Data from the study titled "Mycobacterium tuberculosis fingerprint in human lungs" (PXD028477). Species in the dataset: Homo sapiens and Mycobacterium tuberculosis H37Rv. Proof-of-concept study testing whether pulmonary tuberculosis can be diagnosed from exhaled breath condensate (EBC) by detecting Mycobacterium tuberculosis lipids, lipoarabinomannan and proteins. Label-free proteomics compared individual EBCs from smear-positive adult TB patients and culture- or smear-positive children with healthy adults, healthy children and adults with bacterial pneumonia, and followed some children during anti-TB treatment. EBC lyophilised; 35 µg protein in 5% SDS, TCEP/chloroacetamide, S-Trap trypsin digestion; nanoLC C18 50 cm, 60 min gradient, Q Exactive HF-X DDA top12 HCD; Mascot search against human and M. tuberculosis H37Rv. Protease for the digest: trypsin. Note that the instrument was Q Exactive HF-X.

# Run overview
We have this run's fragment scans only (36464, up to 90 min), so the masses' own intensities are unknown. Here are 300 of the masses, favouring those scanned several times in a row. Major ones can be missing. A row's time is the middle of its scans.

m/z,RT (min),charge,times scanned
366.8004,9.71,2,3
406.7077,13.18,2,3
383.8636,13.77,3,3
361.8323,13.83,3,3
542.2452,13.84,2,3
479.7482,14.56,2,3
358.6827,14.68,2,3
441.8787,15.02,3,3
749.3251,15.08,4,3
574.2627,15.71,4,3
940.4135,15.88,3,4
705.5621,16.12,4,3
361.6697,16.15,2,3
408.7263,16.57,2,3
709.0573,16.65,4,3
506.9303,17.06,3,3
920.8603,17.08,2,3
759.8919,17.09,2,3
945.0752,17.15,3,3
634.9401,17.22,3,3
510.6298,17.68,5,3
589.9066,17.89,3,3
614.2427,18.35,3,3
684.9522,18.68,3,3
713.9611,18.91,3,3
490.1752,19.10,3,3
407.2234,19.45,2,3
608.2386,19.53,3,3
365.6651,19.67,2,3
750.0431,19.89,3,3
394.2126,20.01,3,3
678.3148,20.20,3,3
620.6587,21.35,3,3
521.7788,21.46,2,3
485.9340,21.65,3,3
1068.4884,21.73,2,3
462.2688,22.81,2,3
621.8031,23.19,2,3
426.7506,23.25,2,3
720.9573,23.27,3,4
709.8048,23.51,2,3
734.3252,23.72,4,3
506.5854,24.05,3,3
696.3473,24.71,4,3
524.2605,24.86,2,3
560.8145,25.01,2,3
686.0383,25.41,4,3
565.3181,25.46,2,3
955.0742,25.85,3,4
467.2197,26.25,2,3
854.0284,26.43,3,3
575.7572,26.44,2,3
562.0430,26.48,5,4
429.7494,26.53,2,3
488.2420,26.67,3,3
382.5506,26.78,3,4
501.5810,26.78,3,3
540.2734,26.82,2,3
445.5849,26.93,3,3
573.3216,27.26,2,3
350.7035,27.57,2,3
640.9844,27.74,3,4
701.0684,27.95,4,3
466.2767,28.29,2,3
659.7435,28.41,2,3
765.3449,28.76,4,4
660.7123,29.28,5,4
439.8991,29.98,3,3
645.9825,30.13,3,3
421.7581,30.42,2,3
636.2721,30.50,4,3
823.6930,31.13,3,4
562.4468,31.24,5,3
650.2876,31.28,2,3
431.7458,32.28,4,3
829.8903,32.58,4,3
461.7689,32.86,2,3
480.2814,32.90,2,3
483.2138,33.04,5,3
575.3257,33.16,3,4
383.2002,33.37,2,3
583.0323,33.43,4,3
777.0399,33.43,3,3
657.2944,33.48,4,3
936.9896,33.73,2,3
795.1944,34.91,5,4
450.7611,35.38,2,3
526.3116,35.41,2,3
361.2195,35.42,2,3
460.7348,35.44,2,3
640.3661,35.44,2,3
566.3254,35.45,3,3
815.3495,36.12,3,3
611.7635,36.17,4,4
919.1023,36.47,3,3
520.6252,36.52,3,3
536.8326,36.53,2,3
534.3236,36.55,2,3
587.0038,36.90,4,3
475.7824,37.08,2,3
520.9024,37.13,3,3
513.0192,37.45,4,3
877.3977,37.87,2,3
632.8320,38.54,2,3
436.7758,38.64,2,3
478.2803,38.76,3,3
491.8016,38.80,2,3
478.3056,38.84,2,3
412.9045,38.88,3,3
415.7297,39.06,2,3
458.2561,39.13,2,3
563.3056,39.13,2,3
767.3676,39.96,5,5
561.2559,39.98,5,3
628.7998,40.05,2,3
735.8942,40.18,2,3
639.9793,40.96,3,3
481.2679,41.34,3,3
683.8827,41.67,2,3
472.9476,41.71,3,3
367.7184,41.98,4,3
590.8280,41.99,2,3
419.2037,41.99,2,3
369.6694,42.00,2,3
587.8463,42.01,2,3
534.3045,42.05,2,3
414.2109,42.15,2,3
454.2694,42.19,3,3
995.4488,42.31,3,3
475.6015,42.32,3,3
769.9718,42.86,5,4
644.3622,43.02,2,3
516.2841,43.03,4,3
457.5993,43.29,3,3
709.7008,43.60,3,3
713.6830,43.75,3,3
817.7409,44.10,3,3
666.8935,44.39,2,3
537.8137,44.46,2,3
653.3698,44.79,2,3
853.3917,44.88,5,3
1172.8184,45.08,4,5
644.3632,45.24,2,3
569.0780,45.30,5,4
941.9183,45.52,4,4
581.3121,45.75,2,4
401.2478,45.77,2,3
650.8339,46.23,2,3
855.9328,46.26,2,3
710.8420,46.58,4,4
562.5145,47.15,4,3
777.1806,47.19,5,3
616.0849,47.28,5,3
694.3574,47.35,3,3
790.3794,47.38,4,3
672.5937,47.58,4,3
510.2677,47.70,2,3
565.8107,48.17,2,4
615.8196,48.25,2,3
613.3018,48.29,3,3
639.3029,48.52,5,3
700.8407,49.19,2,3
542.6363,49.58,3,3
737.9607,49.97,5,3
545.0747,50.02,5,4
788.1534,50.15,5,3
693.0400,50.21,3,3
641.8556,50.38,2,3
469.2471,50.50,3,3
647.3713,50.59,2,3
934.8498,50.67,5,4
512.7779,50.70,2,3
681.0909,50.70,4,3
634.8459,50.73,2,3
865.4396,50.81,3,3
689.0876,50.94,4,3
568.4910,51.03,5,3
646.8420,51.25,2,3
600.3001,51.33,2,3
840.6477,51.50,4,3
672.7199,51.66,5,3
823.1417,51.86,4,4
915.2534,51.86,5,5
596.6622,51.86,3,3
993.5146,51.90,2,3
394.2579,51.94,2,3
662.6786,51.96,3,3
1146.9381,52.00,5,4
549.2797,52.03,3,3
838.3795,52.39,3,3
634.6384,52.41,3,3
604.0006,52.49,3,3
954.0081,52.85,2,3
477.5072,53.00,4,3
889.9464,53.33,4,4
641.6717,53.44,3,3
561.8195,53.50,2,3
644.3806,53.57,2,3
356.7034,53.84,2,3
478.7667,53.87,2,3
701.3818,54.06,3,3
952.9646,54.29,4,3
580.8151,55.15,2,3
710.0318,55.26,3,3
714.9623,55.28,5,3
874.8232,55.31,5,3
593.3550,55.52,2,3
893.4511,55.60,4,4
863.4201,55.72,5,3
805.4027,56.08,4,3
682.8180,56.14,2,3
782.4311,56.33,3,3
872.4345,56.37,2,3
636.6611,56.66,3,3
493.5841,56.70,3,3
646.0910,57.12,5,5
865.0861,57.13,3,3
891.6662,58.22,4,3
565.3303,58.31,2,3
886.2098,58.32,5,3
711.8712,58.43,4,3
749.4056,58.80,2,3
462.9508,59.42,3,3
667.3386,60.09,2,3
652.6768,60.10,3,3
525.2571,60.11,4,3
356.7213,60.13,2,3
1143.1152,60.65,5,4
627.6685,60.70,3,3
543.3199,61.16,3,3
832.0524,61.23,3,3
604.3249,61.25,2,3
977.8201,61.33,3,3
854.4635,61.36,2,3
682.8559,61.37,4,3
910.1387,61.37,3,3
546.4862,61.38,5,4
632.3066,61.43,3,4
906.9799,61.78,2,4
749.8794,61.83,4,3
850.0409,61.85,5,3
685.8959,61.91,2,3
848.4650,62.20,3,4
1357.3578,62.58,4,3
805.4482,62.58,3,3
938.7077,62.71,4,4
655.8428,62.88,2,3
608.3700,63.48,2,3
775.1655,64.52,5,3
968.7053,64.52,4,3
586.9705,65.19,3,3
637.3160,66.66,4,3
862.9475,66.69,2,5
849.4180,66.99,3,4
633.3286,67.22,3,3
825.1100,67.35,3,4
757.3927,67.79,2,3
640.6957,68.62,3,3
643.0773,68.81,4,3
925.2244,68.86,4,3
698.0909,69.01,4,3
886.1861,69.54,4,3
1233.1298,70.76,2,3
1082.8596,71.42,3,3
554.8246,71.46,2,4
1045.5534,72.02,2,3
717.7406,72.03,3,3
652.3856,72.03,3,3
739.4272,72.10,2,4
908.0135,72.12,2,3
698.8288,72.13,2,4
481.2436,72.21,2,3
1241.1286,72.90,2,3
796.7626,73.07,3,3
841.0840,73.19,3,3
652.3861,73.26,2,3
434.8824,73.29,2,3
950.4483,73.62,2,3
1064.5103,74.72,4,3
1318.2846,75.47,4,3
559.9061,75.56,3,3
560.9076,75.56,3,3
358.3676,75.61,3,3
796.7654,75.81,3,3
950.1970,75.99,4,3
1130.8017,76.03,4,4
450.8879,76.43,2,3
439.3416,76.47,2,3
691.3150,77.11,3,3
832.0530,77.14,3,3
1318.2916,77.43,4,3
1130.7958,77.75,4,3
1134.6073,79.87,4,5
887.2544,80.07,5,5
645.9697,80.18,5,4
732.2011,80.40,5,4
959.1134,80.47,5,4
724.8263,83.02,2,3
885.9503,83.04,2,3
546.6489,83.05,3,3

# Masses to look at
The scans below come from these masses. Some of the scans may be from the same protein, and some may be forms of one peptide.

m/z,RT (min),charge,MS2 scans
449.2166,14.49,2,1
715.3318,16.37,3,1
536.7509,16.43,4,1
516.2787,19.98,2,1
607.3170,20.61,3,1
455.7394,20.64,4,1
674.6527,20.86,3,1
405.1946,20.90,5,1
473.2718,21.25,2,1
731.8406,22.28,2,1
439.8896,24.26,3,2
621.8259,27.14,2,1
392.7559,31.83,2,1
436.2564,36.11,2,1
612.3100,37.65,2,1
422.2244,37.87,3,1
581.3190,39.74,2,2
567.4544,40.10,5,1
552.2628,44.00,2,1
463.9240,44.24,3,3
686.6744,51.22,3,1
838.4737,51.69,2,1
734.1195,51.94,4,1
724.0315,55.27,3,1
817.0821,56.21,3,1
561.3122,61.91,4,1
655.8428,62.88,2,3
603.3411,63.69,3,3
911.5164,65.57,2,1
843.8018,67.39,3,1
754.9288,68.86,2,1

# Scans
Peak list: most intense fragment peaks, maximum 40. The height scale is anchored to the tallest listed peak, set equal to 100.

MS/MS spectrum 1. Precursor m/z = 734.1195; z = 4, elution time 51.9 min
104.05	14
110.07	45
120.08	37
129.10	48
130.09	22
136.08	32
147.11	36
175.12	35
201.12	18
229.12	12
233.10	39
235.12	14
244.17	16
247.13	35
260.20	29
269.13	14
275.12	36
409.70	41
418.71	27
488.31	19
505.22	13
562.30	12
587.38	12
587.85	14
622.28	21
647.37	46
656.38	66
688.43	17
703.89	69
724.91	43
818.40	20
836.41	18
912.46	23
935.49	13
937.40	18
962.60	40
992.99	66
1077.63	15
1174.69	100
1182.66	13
Marked peaks: 104.05 (Imm-M) | 110.07 (Imm-H) | 120.08 (Imm-F) | 129.10 (y1-H2O) | 130.09 (y1-NH3) | 136.08 (Imm-Y) | 147.11 (y1) | 260.20 (y2) | 409.70 (b7-H2O 2+) | 418.71 (b7 2+) | 488.31 (y4) | 587.38 (y5) | 622.28 (b5) | 688.43 (y6) | 818.40 (b7-H2O) | 836.41 (b7) | 935.49 (y8) | 992.99 (y16 2+)
Top hit: M[Oxidation]SLHHLTIPYFRDEELSC[Carbamidomethyl]TVVELK
Confidence: moderate
Other candidates: MSLHH[Oxidation]LTIPYFRDEELSC[Carbamidomethyl]TVVELK (very low); MSLH[Oxidation]HLTIPYFRDEELSC[Carbamidomethyl]TVVELK (very low)
Protein: Alpha-1-antichymotrypsin (SERPINA3, P01011)

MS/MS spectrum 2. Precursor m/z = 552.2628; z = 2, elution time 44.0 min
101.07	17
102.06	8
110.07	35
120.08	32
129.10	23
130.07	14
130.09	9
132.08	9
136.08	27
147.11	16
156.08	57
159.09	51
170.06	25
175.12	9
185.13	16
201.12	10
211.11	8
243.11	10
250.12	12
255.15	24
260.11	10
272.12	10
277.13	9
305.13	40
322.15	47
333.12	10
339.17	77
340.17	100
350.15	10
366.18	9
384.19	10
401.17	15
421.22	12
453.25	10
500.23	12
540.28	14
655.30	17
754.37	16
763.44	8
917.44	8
Marked peaks: 102.06 (Imm-E) | 110.07 (Imm-H) | 136.08 (Imm-Y) | 156.08 (y1) | 159.09 (Imm-W) | 255.15 (y2) | 272.12 (internal VDG) | 322.15 (a2) | 350.15 (b2) | 366.18 (y3-H2O) | 384.19 (y3) | 401.17 (internal DGVE) | 421.22 (a3) | 540.28 (y5) | 655.30 (y6) | 754.37 (y7) | 917.44 (y8)
Top hit: WYVDGVEVH
Confidence: very high
Protein: Immunoglobulin gamma-1 heavy chain (P0DOX5) (or a close relative)

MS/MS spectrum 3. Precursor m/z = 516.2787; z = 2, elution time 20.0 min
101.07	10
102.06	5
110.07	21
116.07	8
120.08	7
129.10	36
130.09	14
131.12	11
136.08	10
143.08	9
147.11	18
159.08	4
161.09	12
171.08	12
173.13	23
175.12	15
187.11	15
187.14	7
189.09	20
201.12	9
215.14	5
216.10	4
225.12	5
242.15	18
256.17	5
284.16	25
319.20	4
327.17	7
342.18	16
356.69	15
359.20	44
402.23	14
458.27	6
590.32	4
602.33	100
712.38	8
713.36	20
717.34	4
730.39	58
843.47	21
Marked peaks: 101.07 (Imm-Q) | 161.09 (a2) | 171.08 (b2-H2O) | 175.12 (y1) | 187.14 (internal TL-CO) | 189.09 (b2) | 215.14 (internal TL) | 216.10 (internal QS) | 242.15 (internal LQ) | 284.16 (b3-H2O) | 342.18 (y3-NH3) | 356.69 (y7-H2O 2+) | 359.20 (y3) | 458.27 (y4) | 602.33 (y6) | 712.38 (y7-H2O) | 713.36 (y7-NH3) | 730.39 (y7) | 843.47 (y8)
Top hit: STLQSGVPSR
Confidence: very high
Protein: Immunoglobulin kappa variable 1-27 (IGKV1-27, A0A075B6S5) (or a close relative)

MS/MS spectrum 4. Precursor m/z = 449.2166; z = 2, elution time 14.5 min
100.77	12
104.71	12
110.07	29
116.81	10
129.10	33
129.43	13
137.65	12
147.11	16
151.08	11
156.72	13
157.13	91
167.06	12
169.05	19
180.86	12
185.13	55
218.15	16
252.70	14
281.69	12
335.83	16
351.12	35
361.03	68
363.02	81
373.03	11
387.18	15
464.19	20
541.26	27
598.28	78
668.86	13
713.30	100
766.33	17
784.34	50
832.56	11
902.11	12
Marked peaks: 110.07 (Imm-H) | 129.10 (y1-H2O) | 147.11 (y1) | 157.13 (a2) | 185.13 (b2) | 387.18 (y3) | 541.26 (y5) | 598.28 (y6) | 713.30 (y7) | 766.33 (y8-H2O) | 784.34 (y8)
Top hit: LADGPGHCK
Confidence: very high
Protein: CD5 antigen-like (CD5L, O43866)

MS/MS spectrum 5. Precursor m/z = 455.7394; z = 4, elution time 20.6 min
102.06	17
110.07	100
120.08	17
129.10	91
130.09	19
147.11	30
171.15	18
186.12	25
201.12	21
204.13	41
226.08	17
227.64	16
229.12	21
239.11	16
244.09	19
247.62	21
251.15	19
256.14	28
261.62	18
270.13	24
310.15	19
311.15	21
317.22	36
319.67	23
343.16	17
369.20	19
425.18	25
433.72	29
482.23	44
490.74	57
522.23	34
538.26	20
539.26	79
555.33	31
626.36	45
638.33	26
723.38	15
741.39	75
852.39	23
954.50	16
Marked peaks: 102.06 (Imm-E) | 110.07 (Imm-H) | 129.10 (y1-H2O) | 130.09 (y1-NH3) | 147.11 (y1) | 186.12 (y2-H2O) | 201.12 (internal VE-CO) | 204.13 (y2) | 226.08 (internal EN-H2O) | 227.64 (y4 2+) | 229.12 (internal VE) | 239.11 (internal TH) | 244.09 (internal EN) | 251.15 (internal HI) | 261.62 (b5-NH3 2+) | 270.13 (b5 2+) | 310.15 (internal ATH) | 311.15 (b6-NH3 2+) | 317.22 (y3) | 319.67 (b6 2+) | 343.16 (internal VEN) | 369.20 (b7 2+) | 425.18 (internal DATH) | 433.72 (b8 2+) | 482.23 (b9-NH3 2+) | 490.74 (b9 2+) | 522.23 (b5-NH3) | 539.26 (b5) | 555.33 (y5) | 626.36 (y6) | 638.33 (b6) | 723.38 (y7-H2O) | 741.39 (y7) | 954.50 (y9)
Top hit: KDGTHVVENVDATHIGK
Confidence: very high
Protein: Coagulation factor XIII A chain (F13A1, P00488)

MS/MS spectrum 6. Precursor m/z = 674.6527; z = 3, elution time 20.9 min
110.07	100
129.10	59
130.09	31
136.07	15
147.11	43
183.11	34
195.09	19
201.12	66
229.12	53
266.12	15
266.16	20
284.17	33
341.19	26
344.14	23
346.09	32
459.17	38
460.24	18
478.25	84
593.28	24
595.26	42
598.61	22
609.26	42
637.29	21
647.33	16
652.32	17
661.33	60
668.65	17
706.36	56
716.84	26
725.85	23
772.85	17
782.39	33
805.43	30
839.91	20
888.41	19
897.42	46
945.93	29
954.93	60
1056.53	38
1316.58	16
Marked peaks: 110.07 (Imm-H) | 129.10 (y1-H2O) | 130.09 (y1-NH3) | 147.11 (y1) | 195.09 (internal GH) | 201.12 (a2) | 229.12 (b2) | 266.12 (internal HQ) | 266.16 (y2-H2O) | 284.17 (y2) | 341.19 (y3) | 344.14 (b3) | 346.09 (internal DDD) | 459.17 (b4) | 460.24 (y4-H2O) | 478.25 (y4) | 593.28 (y5) | 598.61 (y16 3+) | 609.26 (b11 2+) | 652.32 (y12-H2O 2+) | 661.33 (y12 2+) | 668.65 (prec-H2O 3+) | 706.36 (y6) | 716.84 (y13-H2O 2+) | 725.85 (y13 2+) | 772.85 (b14 2+) | 782.39 (y14 2+) | 805.43 (y7) | 839.91 (y15 2+) | 888.41 (y16-H2O 2+) | 897.42 (y16 2+) | 945.93 (y17-H2O 2+) | 954.93 (y17 2+) | 1056.53 (y10) | 1316.58 (b12)
Top hit: LDDDLEHQGGHVLDHGHK
Confidence: very high
Protein: Kininogen-1 (KNG1, P01042)

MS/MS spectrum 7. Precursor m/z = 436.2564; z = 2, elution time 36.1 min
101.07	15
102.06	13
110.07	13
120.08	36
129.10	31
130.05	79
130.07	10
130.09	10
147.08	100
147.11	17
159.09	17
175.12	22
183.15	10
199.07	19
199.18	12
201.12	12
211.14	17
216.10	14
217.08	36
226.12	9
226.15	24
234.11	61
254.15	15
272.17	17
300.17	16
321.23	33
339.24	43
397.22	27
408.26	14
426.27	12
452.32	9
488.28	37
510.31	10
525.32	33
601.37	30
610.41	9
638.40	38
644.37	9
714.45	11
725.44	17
Marked peaks: 101.07 (Imm-Q) | 130.05 (y1-NH3) | 147.08 (y1) | 159.09 (Imm-W) | 183.15 (internal PI-CO) | 201.12 (internal LS) | 211.14 (internal PI) | 216.10 (y2-H2O) | 217.08 (y2-NH3) | 226.15 (b2) | 234.11 (y2) | 272.17 (internal IW-CO) | 300.17 (internal IW) | 321.23 (b3-H2O) | 339.24 (b3) | 397.22 (internal PIW) | 510.31 (internal PIWL) | 525.32 (b4) | 610.41 (a5) | 638.40 (b5) | 725.44 (b6)
Top hit: KPIWLSQ
Confidence: very high
Protein: CD5 antigen-like (CD5L, O43866)

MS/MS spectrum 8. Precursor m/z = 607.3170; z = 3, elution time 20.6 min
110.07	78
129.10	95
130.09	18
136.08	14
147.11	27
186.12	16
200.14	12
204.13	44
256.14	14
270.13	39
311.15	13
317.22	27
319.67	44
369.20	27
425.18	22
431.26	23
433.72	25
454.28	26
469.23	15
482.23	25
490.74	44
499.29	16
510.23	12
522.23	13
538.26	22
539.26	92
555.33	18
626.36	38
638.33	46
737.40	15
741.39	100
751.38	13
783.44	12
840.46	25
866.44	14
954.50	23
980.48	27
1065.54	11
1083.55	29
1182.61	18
The same neutral mass as scan 5, at another charge and at about the same time. Shared peaks include scan 5's b9 2+, y1, y2, y3, y5, y6, y7 and y9.
Marked peaks: 110.07 (Imm-H) | 129.10 (y1-H2O) | 130.09 (y1-NH3) | 147.11 (y1) | 186.12 (y2-H2O) | 204.13 (y2) | 270.13 (b5 2+) | 311.15 (b6-NH3 2+) | 317.22 (y3) | 319.67 (b6 2+) | 369.20 (b7 2+) | 425.18 (internal DATH) | 433.72 (b8 2+) | 454.28 (y4) | 482.23 (b9-NH3 2+) | 490.74 (b9 2+) | 522.23 (b5-NH3) | 539.26 (b5) | 555.33 (y5) | 626.36 (y6) | 638.33 (b6) | 737.40 (b7) | 741.39 (y7) | 840.46 (y8) | 866.44 (b8) | 954.50 (y9) | 980.48 (b9) | 1065.54 (y10-H2O) | 1083.55 (y10) | 1182.61 (y11)
Top hit: KDGTHVVENVDATHIGK
Confidence: very high
Protein: Coagulation factor XIII A chain (F13A1, P00488)

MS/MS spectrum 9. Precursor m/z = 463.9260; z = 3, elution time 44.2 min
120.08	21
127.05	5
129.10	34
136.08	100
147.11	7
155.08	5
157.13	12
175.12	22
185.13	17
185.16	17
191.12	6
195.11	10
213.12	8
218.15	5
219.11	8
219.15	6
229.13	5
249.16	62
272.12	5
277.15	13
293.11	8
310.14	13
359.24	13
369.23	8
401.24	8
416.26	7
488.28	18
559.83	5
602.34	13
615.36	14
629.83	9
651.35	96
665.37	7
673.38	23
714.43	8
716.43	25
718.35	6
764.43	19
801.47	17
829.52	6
Marked peaks: 155.08 (b2-H2O) | 175.12 (y1)
Top hit: TAASRSGLSKAPSR via the M+1 peak
Confidence: low
Protein: Keratin, type II cytoskeletal 80 (KRT80, Q6KB66) (or a close relative), if the peptide is right

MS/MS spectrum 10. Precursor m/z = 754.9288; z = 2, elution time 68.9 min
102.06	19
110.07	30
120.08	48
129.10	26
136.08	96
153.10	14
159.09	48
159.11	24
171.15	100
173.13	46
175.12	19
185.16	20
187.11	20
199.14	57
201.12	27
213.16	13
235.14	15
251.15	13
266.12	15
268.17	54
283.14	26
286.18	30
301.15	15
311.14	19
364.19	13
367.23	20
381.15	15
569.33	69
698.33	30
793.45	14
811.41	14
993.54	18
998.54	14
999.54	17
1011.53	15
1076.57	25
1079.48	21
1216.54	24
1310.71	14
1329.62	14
Marked peaks: 110.07 (Imm-H) | 159.09 (Imm-W) | 171.15 (a2) | 199.14 (b2) | 268.17 (b3-H2O) | 286.18 (b3) | 367.23 (b4-H2O) | 381.15 (internal HQD) | 698.33 (y5) | 811.41 (y6) | 1011.53 (y8) | 1310.71 (y11)
Top hit: VVSVLTVLHQDWL
Confidence: high
Protein: Immunoglobulin gamma-1 heavy chain (P0DOX5) (or a close relative)

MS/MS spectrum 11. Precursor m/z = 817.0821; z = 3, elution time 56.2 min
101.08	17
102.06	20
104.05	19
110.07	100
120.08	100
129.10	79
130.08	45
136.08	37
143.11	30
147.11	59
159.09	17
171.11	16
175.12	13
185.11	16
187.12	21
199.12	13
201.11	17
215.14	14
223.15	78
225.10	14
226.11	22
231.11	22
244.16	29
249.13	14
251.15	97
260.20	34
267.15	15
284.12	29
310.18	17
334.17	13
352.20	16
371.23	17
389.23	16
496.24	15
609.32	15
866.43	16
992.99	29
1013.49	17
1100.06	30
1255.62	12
Marked peaks: 102.06 (Imm-E) | 110.07 (Imm-H) | 120.08 (Imm-F) | 129.10 (y1-H2O) | 130.08 (y1-NH3) | 136.08 (Imm-Y) | 147.11 (y1) | 223.15 (a2) | 251.15 (b2) | 260.20 (y2) | 352.20 (b3) | 371.23 (y3-H2O) | 992.99 (y16 2+) | 1100.06 (y18 2+) | 1255.62 (b10-NH3)
Top hit: HLTIPYFRDEELSC[Carbamidomethyl]TVVELK
Confidence: moderate
Protein: Alpha-1-antichymotrypsin (SERPINA3, P01011), if the peptide is right

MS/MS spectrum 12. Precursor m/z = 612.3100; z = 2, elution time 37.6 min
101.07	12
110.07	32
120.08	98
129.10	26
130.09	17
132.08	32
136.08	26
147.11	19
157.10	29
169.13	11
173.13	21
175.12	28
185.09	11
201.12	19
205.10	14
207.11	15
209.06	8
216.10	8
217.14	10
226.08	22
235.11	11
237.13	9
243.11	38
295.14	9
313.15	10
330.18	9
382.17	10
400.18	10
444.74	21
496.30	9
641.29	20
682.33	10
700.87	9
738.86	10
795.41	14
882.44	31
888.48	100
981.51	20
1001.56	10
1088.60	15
Marked peaks: 101.07 (Imm-Q) | 129.10 (y1-H2O) | 130.09 (y1-NH3) | 147.11 (y1) | 226.08 (b2-NH3) | 243.11 (b2) | 682.33 (y5) | 795.41 (y6) | 882.44 (y7) | 981.51 (y8)
Top hit: NQVSLTC[Cysteinyl]LVK
Confidence: high
Protein: Immunoglobulin gamma-1 heavy chain (P0DOX5) (or a close relative)

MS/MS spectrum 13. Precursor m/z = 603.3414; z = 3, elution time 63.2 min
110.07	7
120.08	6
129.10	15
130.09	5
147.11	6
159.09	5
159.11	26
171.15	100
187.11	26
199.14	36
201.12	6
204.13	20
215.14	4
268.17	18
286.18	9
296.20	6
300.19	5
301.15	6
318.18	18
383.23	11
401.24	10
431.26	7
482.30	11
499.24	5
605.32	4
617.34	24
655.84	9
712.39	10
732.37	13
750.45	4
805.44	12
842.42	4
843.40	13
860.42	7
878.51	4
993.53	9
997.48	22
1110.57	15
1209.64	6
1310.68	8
Compared with scan 10, the neutral mass is about 299.16 Da heavier. The peaks in common include scan 10's b2 and b3. Moved by the same mass: scan 10's y5 to 997.48 (y8 here), y6 to 1110.57 (y9 here), y8 to 1310.68 (y11 here).
Marked peaks: 110.07 (Imm-H) | 129.10 (y1-H2O) | 130.09 (y1-NH3) | 147.11 (y1) | 159.09 (Imm-W) | 171.15 (a2) | 187.11 (y2-NH3) | 199.14 (b2) | 201.12 (internal TV) | 204.13 (y2) | 215.14 (internal LT) | 268.17 (b3-H2O) | 286.18 (b3) | 300.19 (internal SVL) | 301.15 (y3-NH3) | 318.18 (y3) | 401.24 (internal SVLT) | 431.26 (y4) | 499.24 (y8 2+) | 605.32 (y10 2+) | 617.34 (y5) | 655.84 (y11 2+) | 712.39 (y12 2+) | 732.37 (y6) | 805.44 (y14 2+) | 842.42 (y7-H2O) | 843.40 (y7-NH3) | 860.42 (y7) | 997.48 (y8) | 1110.57 (y9) | 1209.64 (y10) | 1310.68 (y11)
Top hit: VVSVLTVLHQDWLNGK
Confidence: very high
Protein: Immunoglobulin gamma-1 heavy chain (P0DOX5) (or a close relative)

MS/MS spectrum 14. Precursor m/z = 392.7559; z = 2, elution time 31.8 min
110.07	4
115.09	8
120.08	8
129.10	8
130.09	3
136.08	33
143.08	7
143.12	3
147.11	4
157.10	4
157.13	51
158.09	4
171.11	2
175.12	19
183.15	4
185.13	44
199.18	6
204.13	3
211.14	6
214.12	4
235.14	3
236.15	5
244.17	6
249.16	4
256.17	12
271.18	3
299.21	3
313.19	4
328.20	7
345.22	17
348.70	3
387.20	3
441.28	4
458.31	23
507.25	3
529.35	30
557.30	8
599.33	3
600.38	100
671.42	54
Marked peaks: 115.09 (internal AA-CO) | 143.08 (internal AA) | 143.12 (internal LG-CO) | 157.13 (a2) | 158.09 (y1-NH3) | 171.11 (internal LG) | 175.12 (y1) | 185.13 (b2) | 214.12 (internal AAA) | 256.17 (b3) | 271.18 (y2-NH3) | 313.19 (internal AALG) | 328.20 (y3-NH3) | 345.22 (y3) | 441.28 (y4-NH3) | 458.31 (y4) | 529.35 (y5) | 600.38 (y6) | 671.42 (y7)
Top hit: LAAALGIR
Confidence: very high
Protein: Coagulation factor V (F5, P12259) (or a close relative)

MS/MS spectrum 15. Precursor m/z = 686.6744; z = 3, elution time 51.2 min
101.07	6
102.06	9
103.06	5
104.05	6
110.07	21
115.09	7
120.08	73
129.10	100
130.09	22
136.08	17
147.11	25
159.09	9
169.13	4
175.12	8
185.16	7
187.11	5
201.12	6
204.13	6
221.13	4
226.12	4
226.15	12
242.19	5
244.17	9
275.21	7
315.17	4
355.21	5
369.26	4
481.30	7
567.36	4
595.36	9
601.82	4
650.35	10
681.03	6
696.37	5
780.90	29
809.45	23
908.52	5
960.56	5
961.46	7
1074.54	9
Marked peaks: 102.06 (Imm-E) | 120.08 (Imm-F) | 136.08 (Imm-Y) | 159.09 (b3 2+) | 175.12 (y1) | 961.46 (y7) | 1074.54 (y8)
Top hit: KTSLEDFYLDE[Carbamidomethyl]ERTVR
Confidence: very low
Other candidates: KTSLEDFYLDEE[Carbamidomethyl]RTVR (very low); KTSLEDFYLD[Carbamidomethyl]EERTVR (very low)
Protein: Pigment epithelium-derived factor (SERPINF1, P36955), if the peptide is right

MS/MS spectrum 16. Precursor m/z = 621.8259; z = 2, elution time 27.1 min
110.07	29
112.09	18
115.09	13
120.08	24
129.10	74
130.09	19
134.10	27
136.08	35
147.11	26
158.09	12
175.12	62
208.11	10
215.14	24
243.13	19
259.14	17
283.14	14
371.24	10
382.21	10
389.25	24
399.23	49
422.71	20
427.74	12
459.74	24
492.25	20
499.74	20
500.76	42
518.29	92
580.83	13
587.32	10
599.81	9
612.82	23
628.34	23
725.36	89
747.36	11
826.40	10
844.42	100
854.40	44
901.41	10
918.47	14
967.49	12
Marked peaks: 112.09 (Imm-R-NH3) | 158.09 (y1-NH3) | 175.12 (y1) | 259.14 (y2-NH3) | 371.24 (y3-H2O) | 389.25 (y3) | 459.74 (y7 2+) | 518.29 (y4) | 612.82 (prec-H2O 2+) | 725.36 (b6) | 854.40 (b7) | 918.47 (y7) | 967.49 (b8)
Top hit: KVD[Dehydrated]WVDEITR
Confidence: moderate
Other candidates: KVDWVD[Dehydrated]EITR (very low)
Protein: Probable fatty acid synthase Fas (Fatty acid synthetase) (fas, P95029, Mycobacterium tuberculosis)

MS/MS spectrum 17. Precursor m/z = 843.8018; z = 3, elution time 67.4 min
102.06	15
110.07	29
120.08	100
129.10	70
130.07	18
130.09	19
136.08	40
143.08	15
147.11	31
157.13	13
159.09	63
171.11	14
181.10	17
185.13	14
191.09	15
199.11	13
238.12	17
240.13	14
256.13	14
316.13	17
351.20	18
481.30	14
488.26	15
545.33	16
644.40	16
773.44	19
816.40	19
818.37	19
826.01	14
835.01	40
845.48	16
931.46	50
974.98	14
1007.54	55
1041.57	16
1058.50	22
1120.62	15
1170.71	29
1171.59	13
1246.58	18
Marked peaks: 102.06 (a1) | 129.10 (y1-H2O) | 130.09 (y1-NH3) | 136.08 (Imm-Y) | 147.11 (y1) | 238.12 (internal GPT-H2O) | 240.13 (b2-H2O) | 256.13 (internal GPT) | 545.33 (y5) | 644.40 (y6) | 773.44 (y7) | 1007.54 (y9) | 1120.62 (y10)
Top hit: EKPQSTISGLLGPTLYAEVGDIIK
Confidence: high
Protein: Coagulation factor V (F5, P12259)
Further peaks fit a co-eluting peptide: SMGGKEDLIWELLNQAQEHFGK (3+), giving 351.20 (y3) | 488.26 (y4) | 816.40 (y7) | 818.37 (b8) | 931.46 (b9) | 1058.50 (y9) | 1171.59 (y10) | 1246.58 (b11)

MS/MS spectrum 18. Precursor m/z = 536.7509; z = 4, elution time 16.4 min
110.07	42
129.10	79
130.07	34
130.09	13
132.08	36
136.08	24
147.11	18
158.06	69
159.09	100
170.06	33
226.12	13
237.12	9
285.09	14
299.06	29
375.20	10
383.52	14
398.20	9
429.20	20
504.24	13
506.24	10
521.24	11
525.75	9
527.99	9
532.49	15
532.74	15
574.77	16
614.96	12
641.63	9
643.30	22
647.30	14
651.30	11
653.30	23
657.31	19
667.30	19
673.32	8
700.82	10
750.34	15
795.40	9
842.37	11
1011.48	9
Marked peaks: 110.07 (Imm-H) | 129.10 (y1-H2O) | 130.09 (y1-NH3) | 136.08 (Imm-Y) | 147.11 (y1) | 159.09 (Imm-W) | 375.20 (y3) | 383.52 (y9 3+) | 398.20 (y6 2+) | 429.20 (y10 3+) | 504.24 (y4) | 506.24 (y8 2+) | 532.49 (prec-NH3 4+) | 532.74 (prec-NH3 4+ 13C) | 574.77 (y9 2+) | 614.96 (y15 3+) | 643.30 (y10 2+) | 653.30 (y16 3+) | 667.30 (y5) | 700.82 (y11 2+) | 750.34 (y12 2+) | 795.40 (y6) | 842.37 (b7-NH3) | 1011.48 (y8)
Top hit: WDTNKVDHHTDKYENNK
Confidence: very high
Protein: Coagulation factor XIII A chain (F13A1, P00488)

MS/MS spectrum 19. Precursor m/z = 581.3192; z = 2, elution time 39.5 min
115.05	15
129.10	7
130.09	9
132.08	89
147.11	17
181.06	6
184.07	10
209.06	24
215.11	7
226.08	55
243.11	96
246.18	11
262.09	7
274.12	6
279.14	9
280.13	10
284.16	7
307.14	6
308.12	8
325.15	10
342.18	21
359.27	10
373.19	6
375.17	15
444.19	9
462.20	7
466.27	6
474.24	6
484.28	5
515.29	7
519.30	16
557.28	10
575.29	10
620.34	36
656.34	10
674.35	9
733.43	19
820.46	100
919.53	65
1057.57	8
Compared with scan 12, the neutral mass is about 61.98 Da lighter. The peaks in common include scan 12's b2 and y1. Moved by the same mass: that scan's y5 to 620.34, y6 to 733.43, y7 to 820.46, y8 to 919.53.
Marked peaks: 129.10 (y1-H2O) | 130.09 (y1-NH3) | 147.11 (y1) | 215.11 (a2) | 226.08 (b2-NH3) | 243.11 (b2) | 246.18 (y2) | 262.09 (internal TC[Carbamidomethyl]) | 274.12 (internal C[Carbamidomethyl]L) | 325.15 (b3-NH3) | 342.18 (b3) | 359.27 (y3) | 373.19 (internal C[Carbamidomethyl]LV) | 375.17 (internal LTC[Carbamidomethyl]) | 462.20 (internal SLTC[Carbamidomethyl]) | 474.24 (internal TC[Carbamidomethyl]LV) | 515.29 (y9-H2O 2+) | 519.30 (y4) | 620.34 (y5) | 733.43 (y6) | 820.46 (y7) | 919.53 (y8)
Top hit: NQVSLTC[Carbamidomethyl]LVK
Confidence: very high
Protein: Immunoglobulin gamma-1 heavy chain (P0DOX5) (or a close relative)

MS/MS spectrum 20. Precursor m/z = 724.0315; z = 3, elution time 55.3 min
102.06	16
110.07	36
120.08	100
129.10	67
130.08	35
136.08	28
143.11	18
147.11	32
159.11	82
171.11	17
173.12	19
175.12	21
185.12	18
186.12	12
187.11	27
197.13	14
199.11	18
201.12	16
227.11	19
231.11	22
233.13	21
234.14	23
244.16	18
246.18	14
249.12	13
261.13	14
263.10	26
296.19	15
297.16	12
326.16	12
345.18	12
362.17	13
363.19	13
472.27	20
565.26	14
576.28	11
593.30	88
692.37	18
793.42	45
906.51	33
Marked peaks: 102.06 (Imm-E) | 120.08 (Imm-F) | 136.08 (Imm-Y) | 233.13 (a2) | 261.13 (b2) | 297.16 (y5 2+) | 576.28 (y5-NH3) | 593.30 (y5) | 692.37 (y6) | 793.42 (y7) | 906.51 (y8)
Top hit: PYPNNFETTTVITVPTGYR
Confidence: high
Protein: Complement C1r subcomponent (C1R, P00736)

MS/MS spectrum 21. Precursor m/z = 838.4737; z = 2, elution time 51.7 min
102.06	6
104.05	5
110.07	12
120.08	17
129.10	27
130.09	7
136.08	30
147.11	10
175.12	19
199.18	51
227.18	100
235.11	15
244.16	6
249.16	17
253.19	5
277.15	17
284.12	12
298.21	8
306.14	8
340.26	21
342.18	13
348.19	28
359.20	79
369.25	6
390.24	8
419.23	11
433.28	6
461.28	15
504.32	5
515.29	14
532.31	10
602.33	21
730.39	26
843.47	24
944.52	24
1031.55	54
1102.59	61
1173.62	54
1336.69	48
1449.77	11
Against scan 3, the neutral mass is about 644.39 Da heavier. Recurring here: scan 3's y1, y3, y6, y7 and y8.
Marked peaks: 136.08 (Imm-Y) | 175.12 (y1) | 199.18 (a2) | 227.18 (b2) | 235.11 (internal YA) | 249.16 (internal IY-CO) | 277.15 (internal IY) | 306.14 (internal YAA) | 340.26 (b3) | 342.18 (y3-NH3) | 348.19 (internal IYA) | 359.20 (y3) | 390.24 (internal LIY) | 419.23 (internal IYAA) | 461.28 (internal LIYA) | 515.29 (y5) | 602.33 (y6) | 730.39 (y7) | 843.47 (y8) | 944.52 (y9) | 1031.55 (y10) | 1102.59 (y11) | 1173.62 (y12) | 1336.69 (y13) | 1449.77 (y14)
Top hit: LLIYAASTLQSGVPSR
Confidence: very high
Protein: Immunoglobulin kappa variable 1-27 (IGKV1-27, A0A075B6S5) (or a close relative)

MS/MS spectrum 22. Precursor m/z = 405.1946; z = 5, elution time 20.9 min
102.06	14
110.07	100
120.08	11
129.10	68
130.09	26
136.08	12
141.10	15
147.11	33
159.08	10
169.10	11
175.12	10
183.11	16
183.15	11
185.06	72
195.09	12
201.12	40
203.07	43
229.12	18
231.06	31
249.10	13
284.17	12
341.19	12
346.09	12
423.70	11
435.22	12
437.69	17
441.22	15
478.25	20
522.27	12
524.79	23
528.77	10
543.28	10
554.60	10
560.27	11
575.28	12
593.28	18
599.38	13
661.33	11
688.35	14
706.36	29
The same neutral mass as scan 6, in a different charge state and at about the same time. Shared peaks include that scan's b2, y1, y2, y3, y4, y5, y6 and y12 2+.
Marked peaks: 102.06 (Imm-E) | 110.07 (Imm-H) | 129.10 (y1-H2O) | 130.09 (y1-NH3) | 147.11 (y1) | 195.09 (internal GH) | 201.12 (a2) | 203.07 (internal DD-CO) | 229.12 (b2) | 231.06 (internal DD) | 284.17 (y2) | 341.19 (y3) | 346.09 (internal DDD) | 441.22 (y12 3+) | 478.25 (y4) | 528.77 (y10 2+) | 560.27 (y15 3+) | 575.28 (y5-H2O) | 593.28 (y5) | 661.33 (y12 2+) | 688.35 (y6-H2O) | 706.36 (y6)
Top hit: LDDDLEHQGGHVLDHGHK
Confidence: very high
Protein: Kininogen-1 (KNG1, P01042)

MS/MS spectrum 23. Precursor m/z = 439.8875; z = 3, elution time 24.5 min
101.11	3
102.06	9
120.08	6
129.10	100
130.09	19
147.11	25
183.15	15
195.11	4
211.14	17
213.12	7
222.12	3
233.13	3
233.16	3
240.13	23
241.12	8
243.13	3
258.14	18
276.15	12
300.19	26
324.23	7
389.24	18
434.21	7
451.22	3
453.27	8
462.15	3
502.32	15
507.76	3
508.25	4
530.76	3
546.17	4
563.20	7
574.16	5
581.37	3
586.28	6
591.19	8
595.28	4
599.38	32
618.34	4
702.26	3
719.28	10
Marked peaks: 101.11 (Imm-K) | 102.06 (Imm-E) | 120.08 (Imm-F) | 129.10 (y1-H2O) | 130.09 (y1-NH3) | 147.11 (y1) | 300.19 (y5 2+) | 389.24 (y3) | 453.27 (internal PLEL) | 502.32 (y4) | 581.37 (y5-H2O) | 599.38 (y5)
Top hit: C[Trioxidation]YEKFPLELK
Confidence: very low
Other candidates: MC[Carbamidomethyl]LEANIPLEK (very low)
Protein: LIM and senescent cell antigen-like-containing domain protein 2 (LIMS2, Q7Z4I7) (or a close relative), if the peptide is right

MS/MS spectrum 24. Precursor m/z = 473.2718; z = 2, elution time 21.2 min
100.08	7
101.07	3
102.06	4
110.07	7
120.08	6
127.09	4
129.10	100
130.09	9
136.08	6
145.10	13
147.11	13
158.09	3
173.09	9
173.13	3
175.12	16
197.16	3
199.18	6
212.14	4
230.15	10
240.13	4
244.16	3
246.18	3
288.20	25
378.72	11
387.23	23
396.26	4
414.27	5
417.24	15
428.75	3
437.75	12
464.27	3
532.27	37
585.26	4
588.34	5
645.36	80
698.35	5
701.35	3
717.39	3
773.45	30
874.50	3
Marked peaks: 102.06 (Imm-E) | 158.09 (y1-NH3) | 175.12 (y1) | 288.20 (y2) | 417.24 (y3) | 464.27 (prec-H2O 2+)
Top hit: KLTDAELR
Confidence: low
Other candidates: KLTADELR (very low)
Protein: Protein translocase subunit SecA 1 (secA1, P9WGP5, Mycobacterium tuberculosis), if the peptide is right

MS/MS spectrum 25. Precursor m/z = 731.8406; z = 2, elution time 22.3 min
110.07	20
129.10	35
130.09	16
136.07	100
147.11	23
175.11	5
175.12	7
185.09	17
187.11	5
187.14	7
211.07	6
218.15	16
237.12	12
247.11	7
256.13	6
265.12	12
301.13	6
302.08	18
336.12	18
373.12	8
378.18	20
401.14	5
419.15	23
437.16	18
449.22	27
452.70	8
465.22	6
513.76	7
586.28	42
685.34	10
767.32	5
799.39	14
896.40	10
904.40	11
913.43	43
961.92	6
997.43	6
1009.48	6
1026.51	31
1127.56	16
Marked peaks: 110.07 (Imm-H) | 129.10 (y1-H2O) | 130.09 (y1-NH3) | 136.07 (Imm-Y) | 147.11 (y1) | 218.15 (y2) | 237.12 (internal YT-CO) | 247.11 (internal YT-H2O) | 265.12 (internal YT) | 336.12 (b3) | 378.18 (y3) | 419.15 (b4-H2O) | 437.16 (b4) | 449.22 (y4) | 465.22 (internal NNVH) | 513.76 (y9 2+) | 586.28 (y5) | 685.34 (y6) | 799.39 (y7) | 896.40 (y8-NH3) | 913.43 (y8) | 997.43 (b9-NH3) | 1009.48 (y9-NH3) | 1026.51 (y9) | 1127.56 (y10)
Top hit: GDYTLNNVHAC[Carbamidomethyl]AK
Confidence: very high
Protein: Complement component C8 beta chain (C8B, P07358)

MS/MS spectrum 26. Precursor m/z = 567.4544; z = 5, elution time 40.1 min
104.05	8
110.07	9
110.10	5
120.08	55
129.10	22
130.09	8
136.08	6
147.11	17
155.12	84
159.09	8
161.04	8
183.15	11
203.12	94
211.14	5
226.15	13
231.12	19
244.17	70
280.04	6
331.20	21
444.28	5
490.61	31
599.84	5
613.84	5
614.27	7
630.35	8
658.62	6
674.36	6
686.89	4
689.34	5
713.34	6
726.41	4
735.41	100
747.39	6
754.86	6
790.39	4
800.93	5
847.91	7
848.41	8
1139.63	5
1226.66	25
Marked peaks: no assignments
Top hit: not identified

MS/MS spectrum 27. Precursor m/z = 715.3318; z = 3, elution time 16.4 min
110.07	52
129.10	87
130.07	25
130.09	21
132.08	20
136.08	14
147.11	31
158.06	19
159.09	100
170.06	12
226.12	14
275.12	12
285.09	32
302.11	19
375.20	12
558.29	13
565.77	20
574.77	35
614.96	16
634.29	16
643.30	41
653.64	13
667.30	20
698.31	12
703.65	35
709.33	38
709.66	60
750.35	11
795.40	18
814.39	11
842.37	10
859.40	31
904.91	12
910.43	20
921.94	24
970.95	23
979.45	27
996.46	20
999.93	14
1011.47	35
Same neutral mass as scan 18, at another charge and at about the same time. Shared peaks include that scan's y3, y5, y6, y8, y9 2+, y10 2+, y12 2+ and y15 3+.
Marked peaks: 110.07 (Imm-H) | 129.10 (y1-H2O) | 130.09 (y1-NH3) | 136.08 (Imm-Y) | 147.11 (y1) | 159.09 (Imm-W) | 275.12 (internal HH) | 302.11 (b2) | 375.20 (y3) | 565.77 (y9-H2O 2+) | 574.77 (y9 2+) | 614.96 (y15 3+) | 634.29 (y10-H2O 2+) | 643.30 (y10 2+) | 667.30 (y5) | 709.33 (prec-H2O 3+) | 709.66 (prec-NH3 3+) | 750.35 (y12 2+) | 795.40 (y6) | 814.39 (y13 2+) | 842.37 (b7-NH3) | 859.40 (b7) | 910.43 (y7) | 921.94 (y15 2+) | 970.95 (y16-NH3 2+) | 979.45 (y16 2+) | 996.46 (b8) | 1011.47 (y8)
Top hit: WDTNKVDHHTDKYENNK
Confidence: very high
Protein: Coagulation factor XIII A chain (F13A1, P00488)

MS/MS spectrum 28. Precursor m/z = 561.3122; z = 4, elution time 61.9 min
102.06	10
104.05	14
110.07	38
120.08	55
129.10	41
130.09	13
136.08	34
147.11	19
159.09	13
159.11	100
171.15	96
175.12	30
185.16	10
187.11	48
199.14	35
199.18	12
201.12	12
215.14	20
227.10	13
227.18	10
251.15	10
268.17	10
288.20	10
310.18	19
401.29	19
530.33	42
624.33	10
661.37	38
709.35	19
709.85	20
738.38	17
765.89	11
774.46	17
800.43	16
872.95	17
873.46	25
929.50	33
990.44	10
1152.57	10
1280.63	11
Marked peaks: no assignments
Top hit: no confident match

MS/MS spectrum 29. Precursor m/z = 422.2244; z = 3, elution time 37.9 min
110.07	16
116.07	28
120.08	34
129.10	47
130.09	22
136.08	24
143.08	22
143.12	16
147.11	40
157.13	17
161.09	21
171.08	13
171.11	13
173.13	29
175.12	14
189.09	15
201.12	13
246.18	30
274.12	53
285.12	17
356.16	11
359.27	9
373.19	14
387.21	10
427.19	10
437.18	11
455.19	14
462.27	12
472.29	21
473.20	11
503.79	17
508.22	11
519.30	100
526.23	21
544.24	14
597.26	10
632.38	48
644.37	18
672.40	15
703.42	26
Marked peaks: 129.10 (y1-H2O) | 130.09 (y1-NH3) | 143.08 (internal AA) | 143.12 (internal LG-CO) | 147.11 (y1) | 161.09 (a2) | 171.08 (b2-H2O) | 171.11 (internal LG) | 189.09 (b2) | 246.18 (y2) | 274.12 (internal LGC) | 359.27 (y3) | 373.19 (internal GCLV) | 387.21 (internal LGCL) | 462.27 (y4) | 473.20 (b6-H2O) | 519.30 (y5) | 544.24 (b7-H2O) | 632.38 (y6) | 703.42 (y7)
Top hit: STSGGTAALGCLVK
Confidence: very high
Protein: Immunoglobulin gamma-1 heavy chain (P0DOX5) (or a close relative)

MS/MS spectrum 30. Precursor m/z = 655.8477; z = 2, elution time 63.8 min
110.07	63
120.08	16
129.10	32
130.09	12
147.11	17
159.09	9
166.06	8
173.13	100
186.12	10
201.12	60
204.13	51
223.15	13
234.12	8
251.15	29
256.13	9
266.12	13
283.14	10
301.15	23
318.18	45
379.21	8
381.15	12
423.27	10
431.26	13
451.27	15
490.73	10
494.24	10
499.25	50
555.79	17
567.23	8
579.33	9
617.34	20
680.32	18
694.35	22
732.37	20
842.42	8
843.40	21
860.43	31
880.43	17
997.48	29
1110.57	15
Against scan 13, the neutral mass is about 497.32 Da lighter. Recurring here: scan 13's y3, y4, y5, y6, y7, y8, y8 2+ and y9.
Marked peaks: 110.07 (Imm-H) | 129.10 (y1-H2O) | 130.09 (y1-NH3) | 147.11 (y1) | 159.09 (Imm-W) | 173.13 (a2) | 186.12 (y2-H2O) | 201.12 (b2) | 204.13 (y2) | 223.15 (internal LH-CO) | 251.15 (internal LH) | 266.12 (internal HQ) | 301.15 (y3-NH3) | 318.18 (y3) | 379.21 (internal LHQ) | 381.15 (internal HQD) | 423.27 (a4) | 431.26 (y4) | 451.27 (b4) | 490.73 (y8-NH3 2+) | 494.24 (internal LHQD) | 499.25 (y8 2+) | 555.79 (y9 2+) | 567.23 (internal HQDW) | 579.33 (b5) | 617.34 (y5) | 694.35 (b6) | 732.37 (y6) | 842.42 (y7-H2O) | 843.40 (y7-NH3) | 860.43 (y7) | 880.43 (b7) | 997.48 (y8) | 1110.57 (y9)
Top hit: TVLHQDWLNGK
Confidence: very high
Protein: Immunoglobulin gamma-1 heavy chain (P0DOX5) (or a close relative)

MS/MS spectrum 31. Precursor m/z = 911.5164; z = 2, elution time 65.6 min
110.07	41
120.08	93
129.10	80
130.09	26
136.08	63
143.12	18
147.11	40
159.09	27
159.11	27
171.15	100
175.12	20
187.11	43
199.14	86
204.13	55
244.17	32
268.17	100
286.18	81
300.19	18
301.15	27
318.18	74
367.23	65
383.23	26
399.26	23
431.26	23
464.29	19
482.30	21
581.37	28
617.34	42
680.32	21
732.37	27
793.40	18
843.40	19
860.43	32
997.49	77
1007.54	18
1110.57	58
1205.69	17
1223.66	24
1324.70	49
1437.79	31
Marked peaks: no assignments
Top hit: not identified

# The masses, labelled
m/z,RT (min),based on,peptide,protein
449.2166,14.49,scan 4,LADGPGHCK,CD5L
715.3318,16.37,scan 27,WDTNKVDHHTDKYENNK,F13A1
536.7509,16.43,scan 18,WDTNKVDHHTDKYENNK,F13A1
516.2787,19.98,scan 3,STLQSGVPSR,IGKV1-27 (or a close relative)
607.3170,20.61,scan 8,KDGTHVVENVDATHIGK,F13A1
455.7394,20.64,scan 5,KDGTHVVENVDATHIGK,F13A1
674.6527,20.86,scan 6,LDDDLEHQGGHVLDHGHK,KNG1
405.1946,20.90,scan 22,LDDDLEHQGGHVLDHGHK,KNG1
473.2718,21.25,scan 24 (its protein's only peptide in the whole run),KLTDAELR (only a guess),"secA1, if the peptide is right (rests on one peptide)"
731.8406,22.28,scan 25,GDYTLNNVHAC[Carbamidomethyl]AK,C8B
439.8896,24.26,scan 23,C[Trioxidation]YEKFPLELK (only a guess),"LIMS2 (or a close relative), if the peptide is right"
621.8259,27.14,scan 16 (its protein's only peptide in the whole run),KVD[Dehydrated]WVDEITR (site uncertain),fas (rests on one peptide)
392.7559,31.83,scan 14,LAAALGIR,F5 (or a close relative)
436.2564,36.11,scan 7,KPIWLSQ,CD5L
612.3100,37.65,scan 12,NQVSLTC[Cysteinyl]LVK,Immunoglobulin gamma-1 heavy chain (P0DOX5) (or a close relative)
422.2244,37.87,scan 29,STSGGTAALGCLVK,Immunoglobulin gamma-1 heavy chain (P0DOX5) (or a close relative)
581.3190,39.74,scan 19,NQVSLTC[Carbamidomethyl]LVK,Immunoglobulin gamma-1 heavy chain (P0DOX5) (or a close relative)
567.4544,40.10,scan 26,unlabelled,-
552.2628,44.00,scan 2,WYVDGVEVH,Immunoglobulin gamma-1 heavy chain (P0DOX5) (or a close relative)
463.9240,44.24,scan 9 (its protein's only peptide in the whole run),TAASRSGLSKAPSR via the M+1 peak (only a guess),"KRT80 (or a close relative), if the peptide is right (rests on one peptide)"
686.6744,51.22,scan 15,KTSLEDFYLDE[Carbamidomethyl]ERTVR (only a guess),"SERPINF1, if the peptide is right"
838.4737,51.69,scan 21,LLIYAASTLQSGVPSR,IGKV1-27 (or a close relative)
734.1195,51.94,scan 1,M[Oxidation]SLHHLTIPYFRDEELSC[Carbamidomethyl]TVVELK (site uncertain),SERPINA3
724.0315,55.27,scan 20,PYPNNFETTTVITVPTGYR,C1R
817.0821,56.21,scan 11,HLTIPYFRDEELSC[Carbamidomethyl]TVVELK (uncertain),"SERPINA3, if the peptide is right"
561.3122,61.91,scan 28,unlabelled,-
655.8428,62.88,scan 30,TVLHQDWLNGK,Immunoglobulin gamma-1 heavy chain (P0DOX5) (or a close relative)
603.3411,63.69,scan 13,VVSVLTVLHQDWLNGK,Immunoglobulin gamma-1 heavy chain (P0DOX5) (or a close relative)
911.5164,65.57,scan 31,unlabelled,-
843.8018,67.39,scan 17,EKPQSTISGLLGPTLYAEVGDIIK,F5
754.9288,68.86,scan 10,VVSVLTVLHQDWL,Immunoglobulin gamma-1 heavy chain (P0DOX5) (or a close relative)

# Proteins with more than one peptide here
- Scans 2, 10, 12, 13, 19, 29 and 30: 6 peptides of Immunoglobulin gamma-1 heavy chain (P0DOX5). These scans cover residues 136-149, 279-287, 304-319 and 363-372 of its 449 residues. Each could also come from a close relative.
- Scans 3 and 21: 2 peptides of Immunoglobulin kappa variable 1-27 (IGKV1-27, A0A075B6S5). These scans cover residues 68-83 of its 117 residues. Each could also come from a close relative.
- Scans 4 and 7: 2 peptides of CD5 antigen-like (CD5L, O43866). These scans cover residues 140-148 and 199-205 of its 347 residues.
- Scans 5, 8, 18 and 27: 2 peptides of Coagulation factor XIII A chain (F13A1, P00488). These scans cover residues 58-74 and 447-463 of its 732 residues.
- Scans 14 and 17: 2 peptides of Coagulation factor V (F5, P12259). These scans cover residues 76-99 and 730-737 of its 2224 residues. 1 of the peptides could also come from a close relative.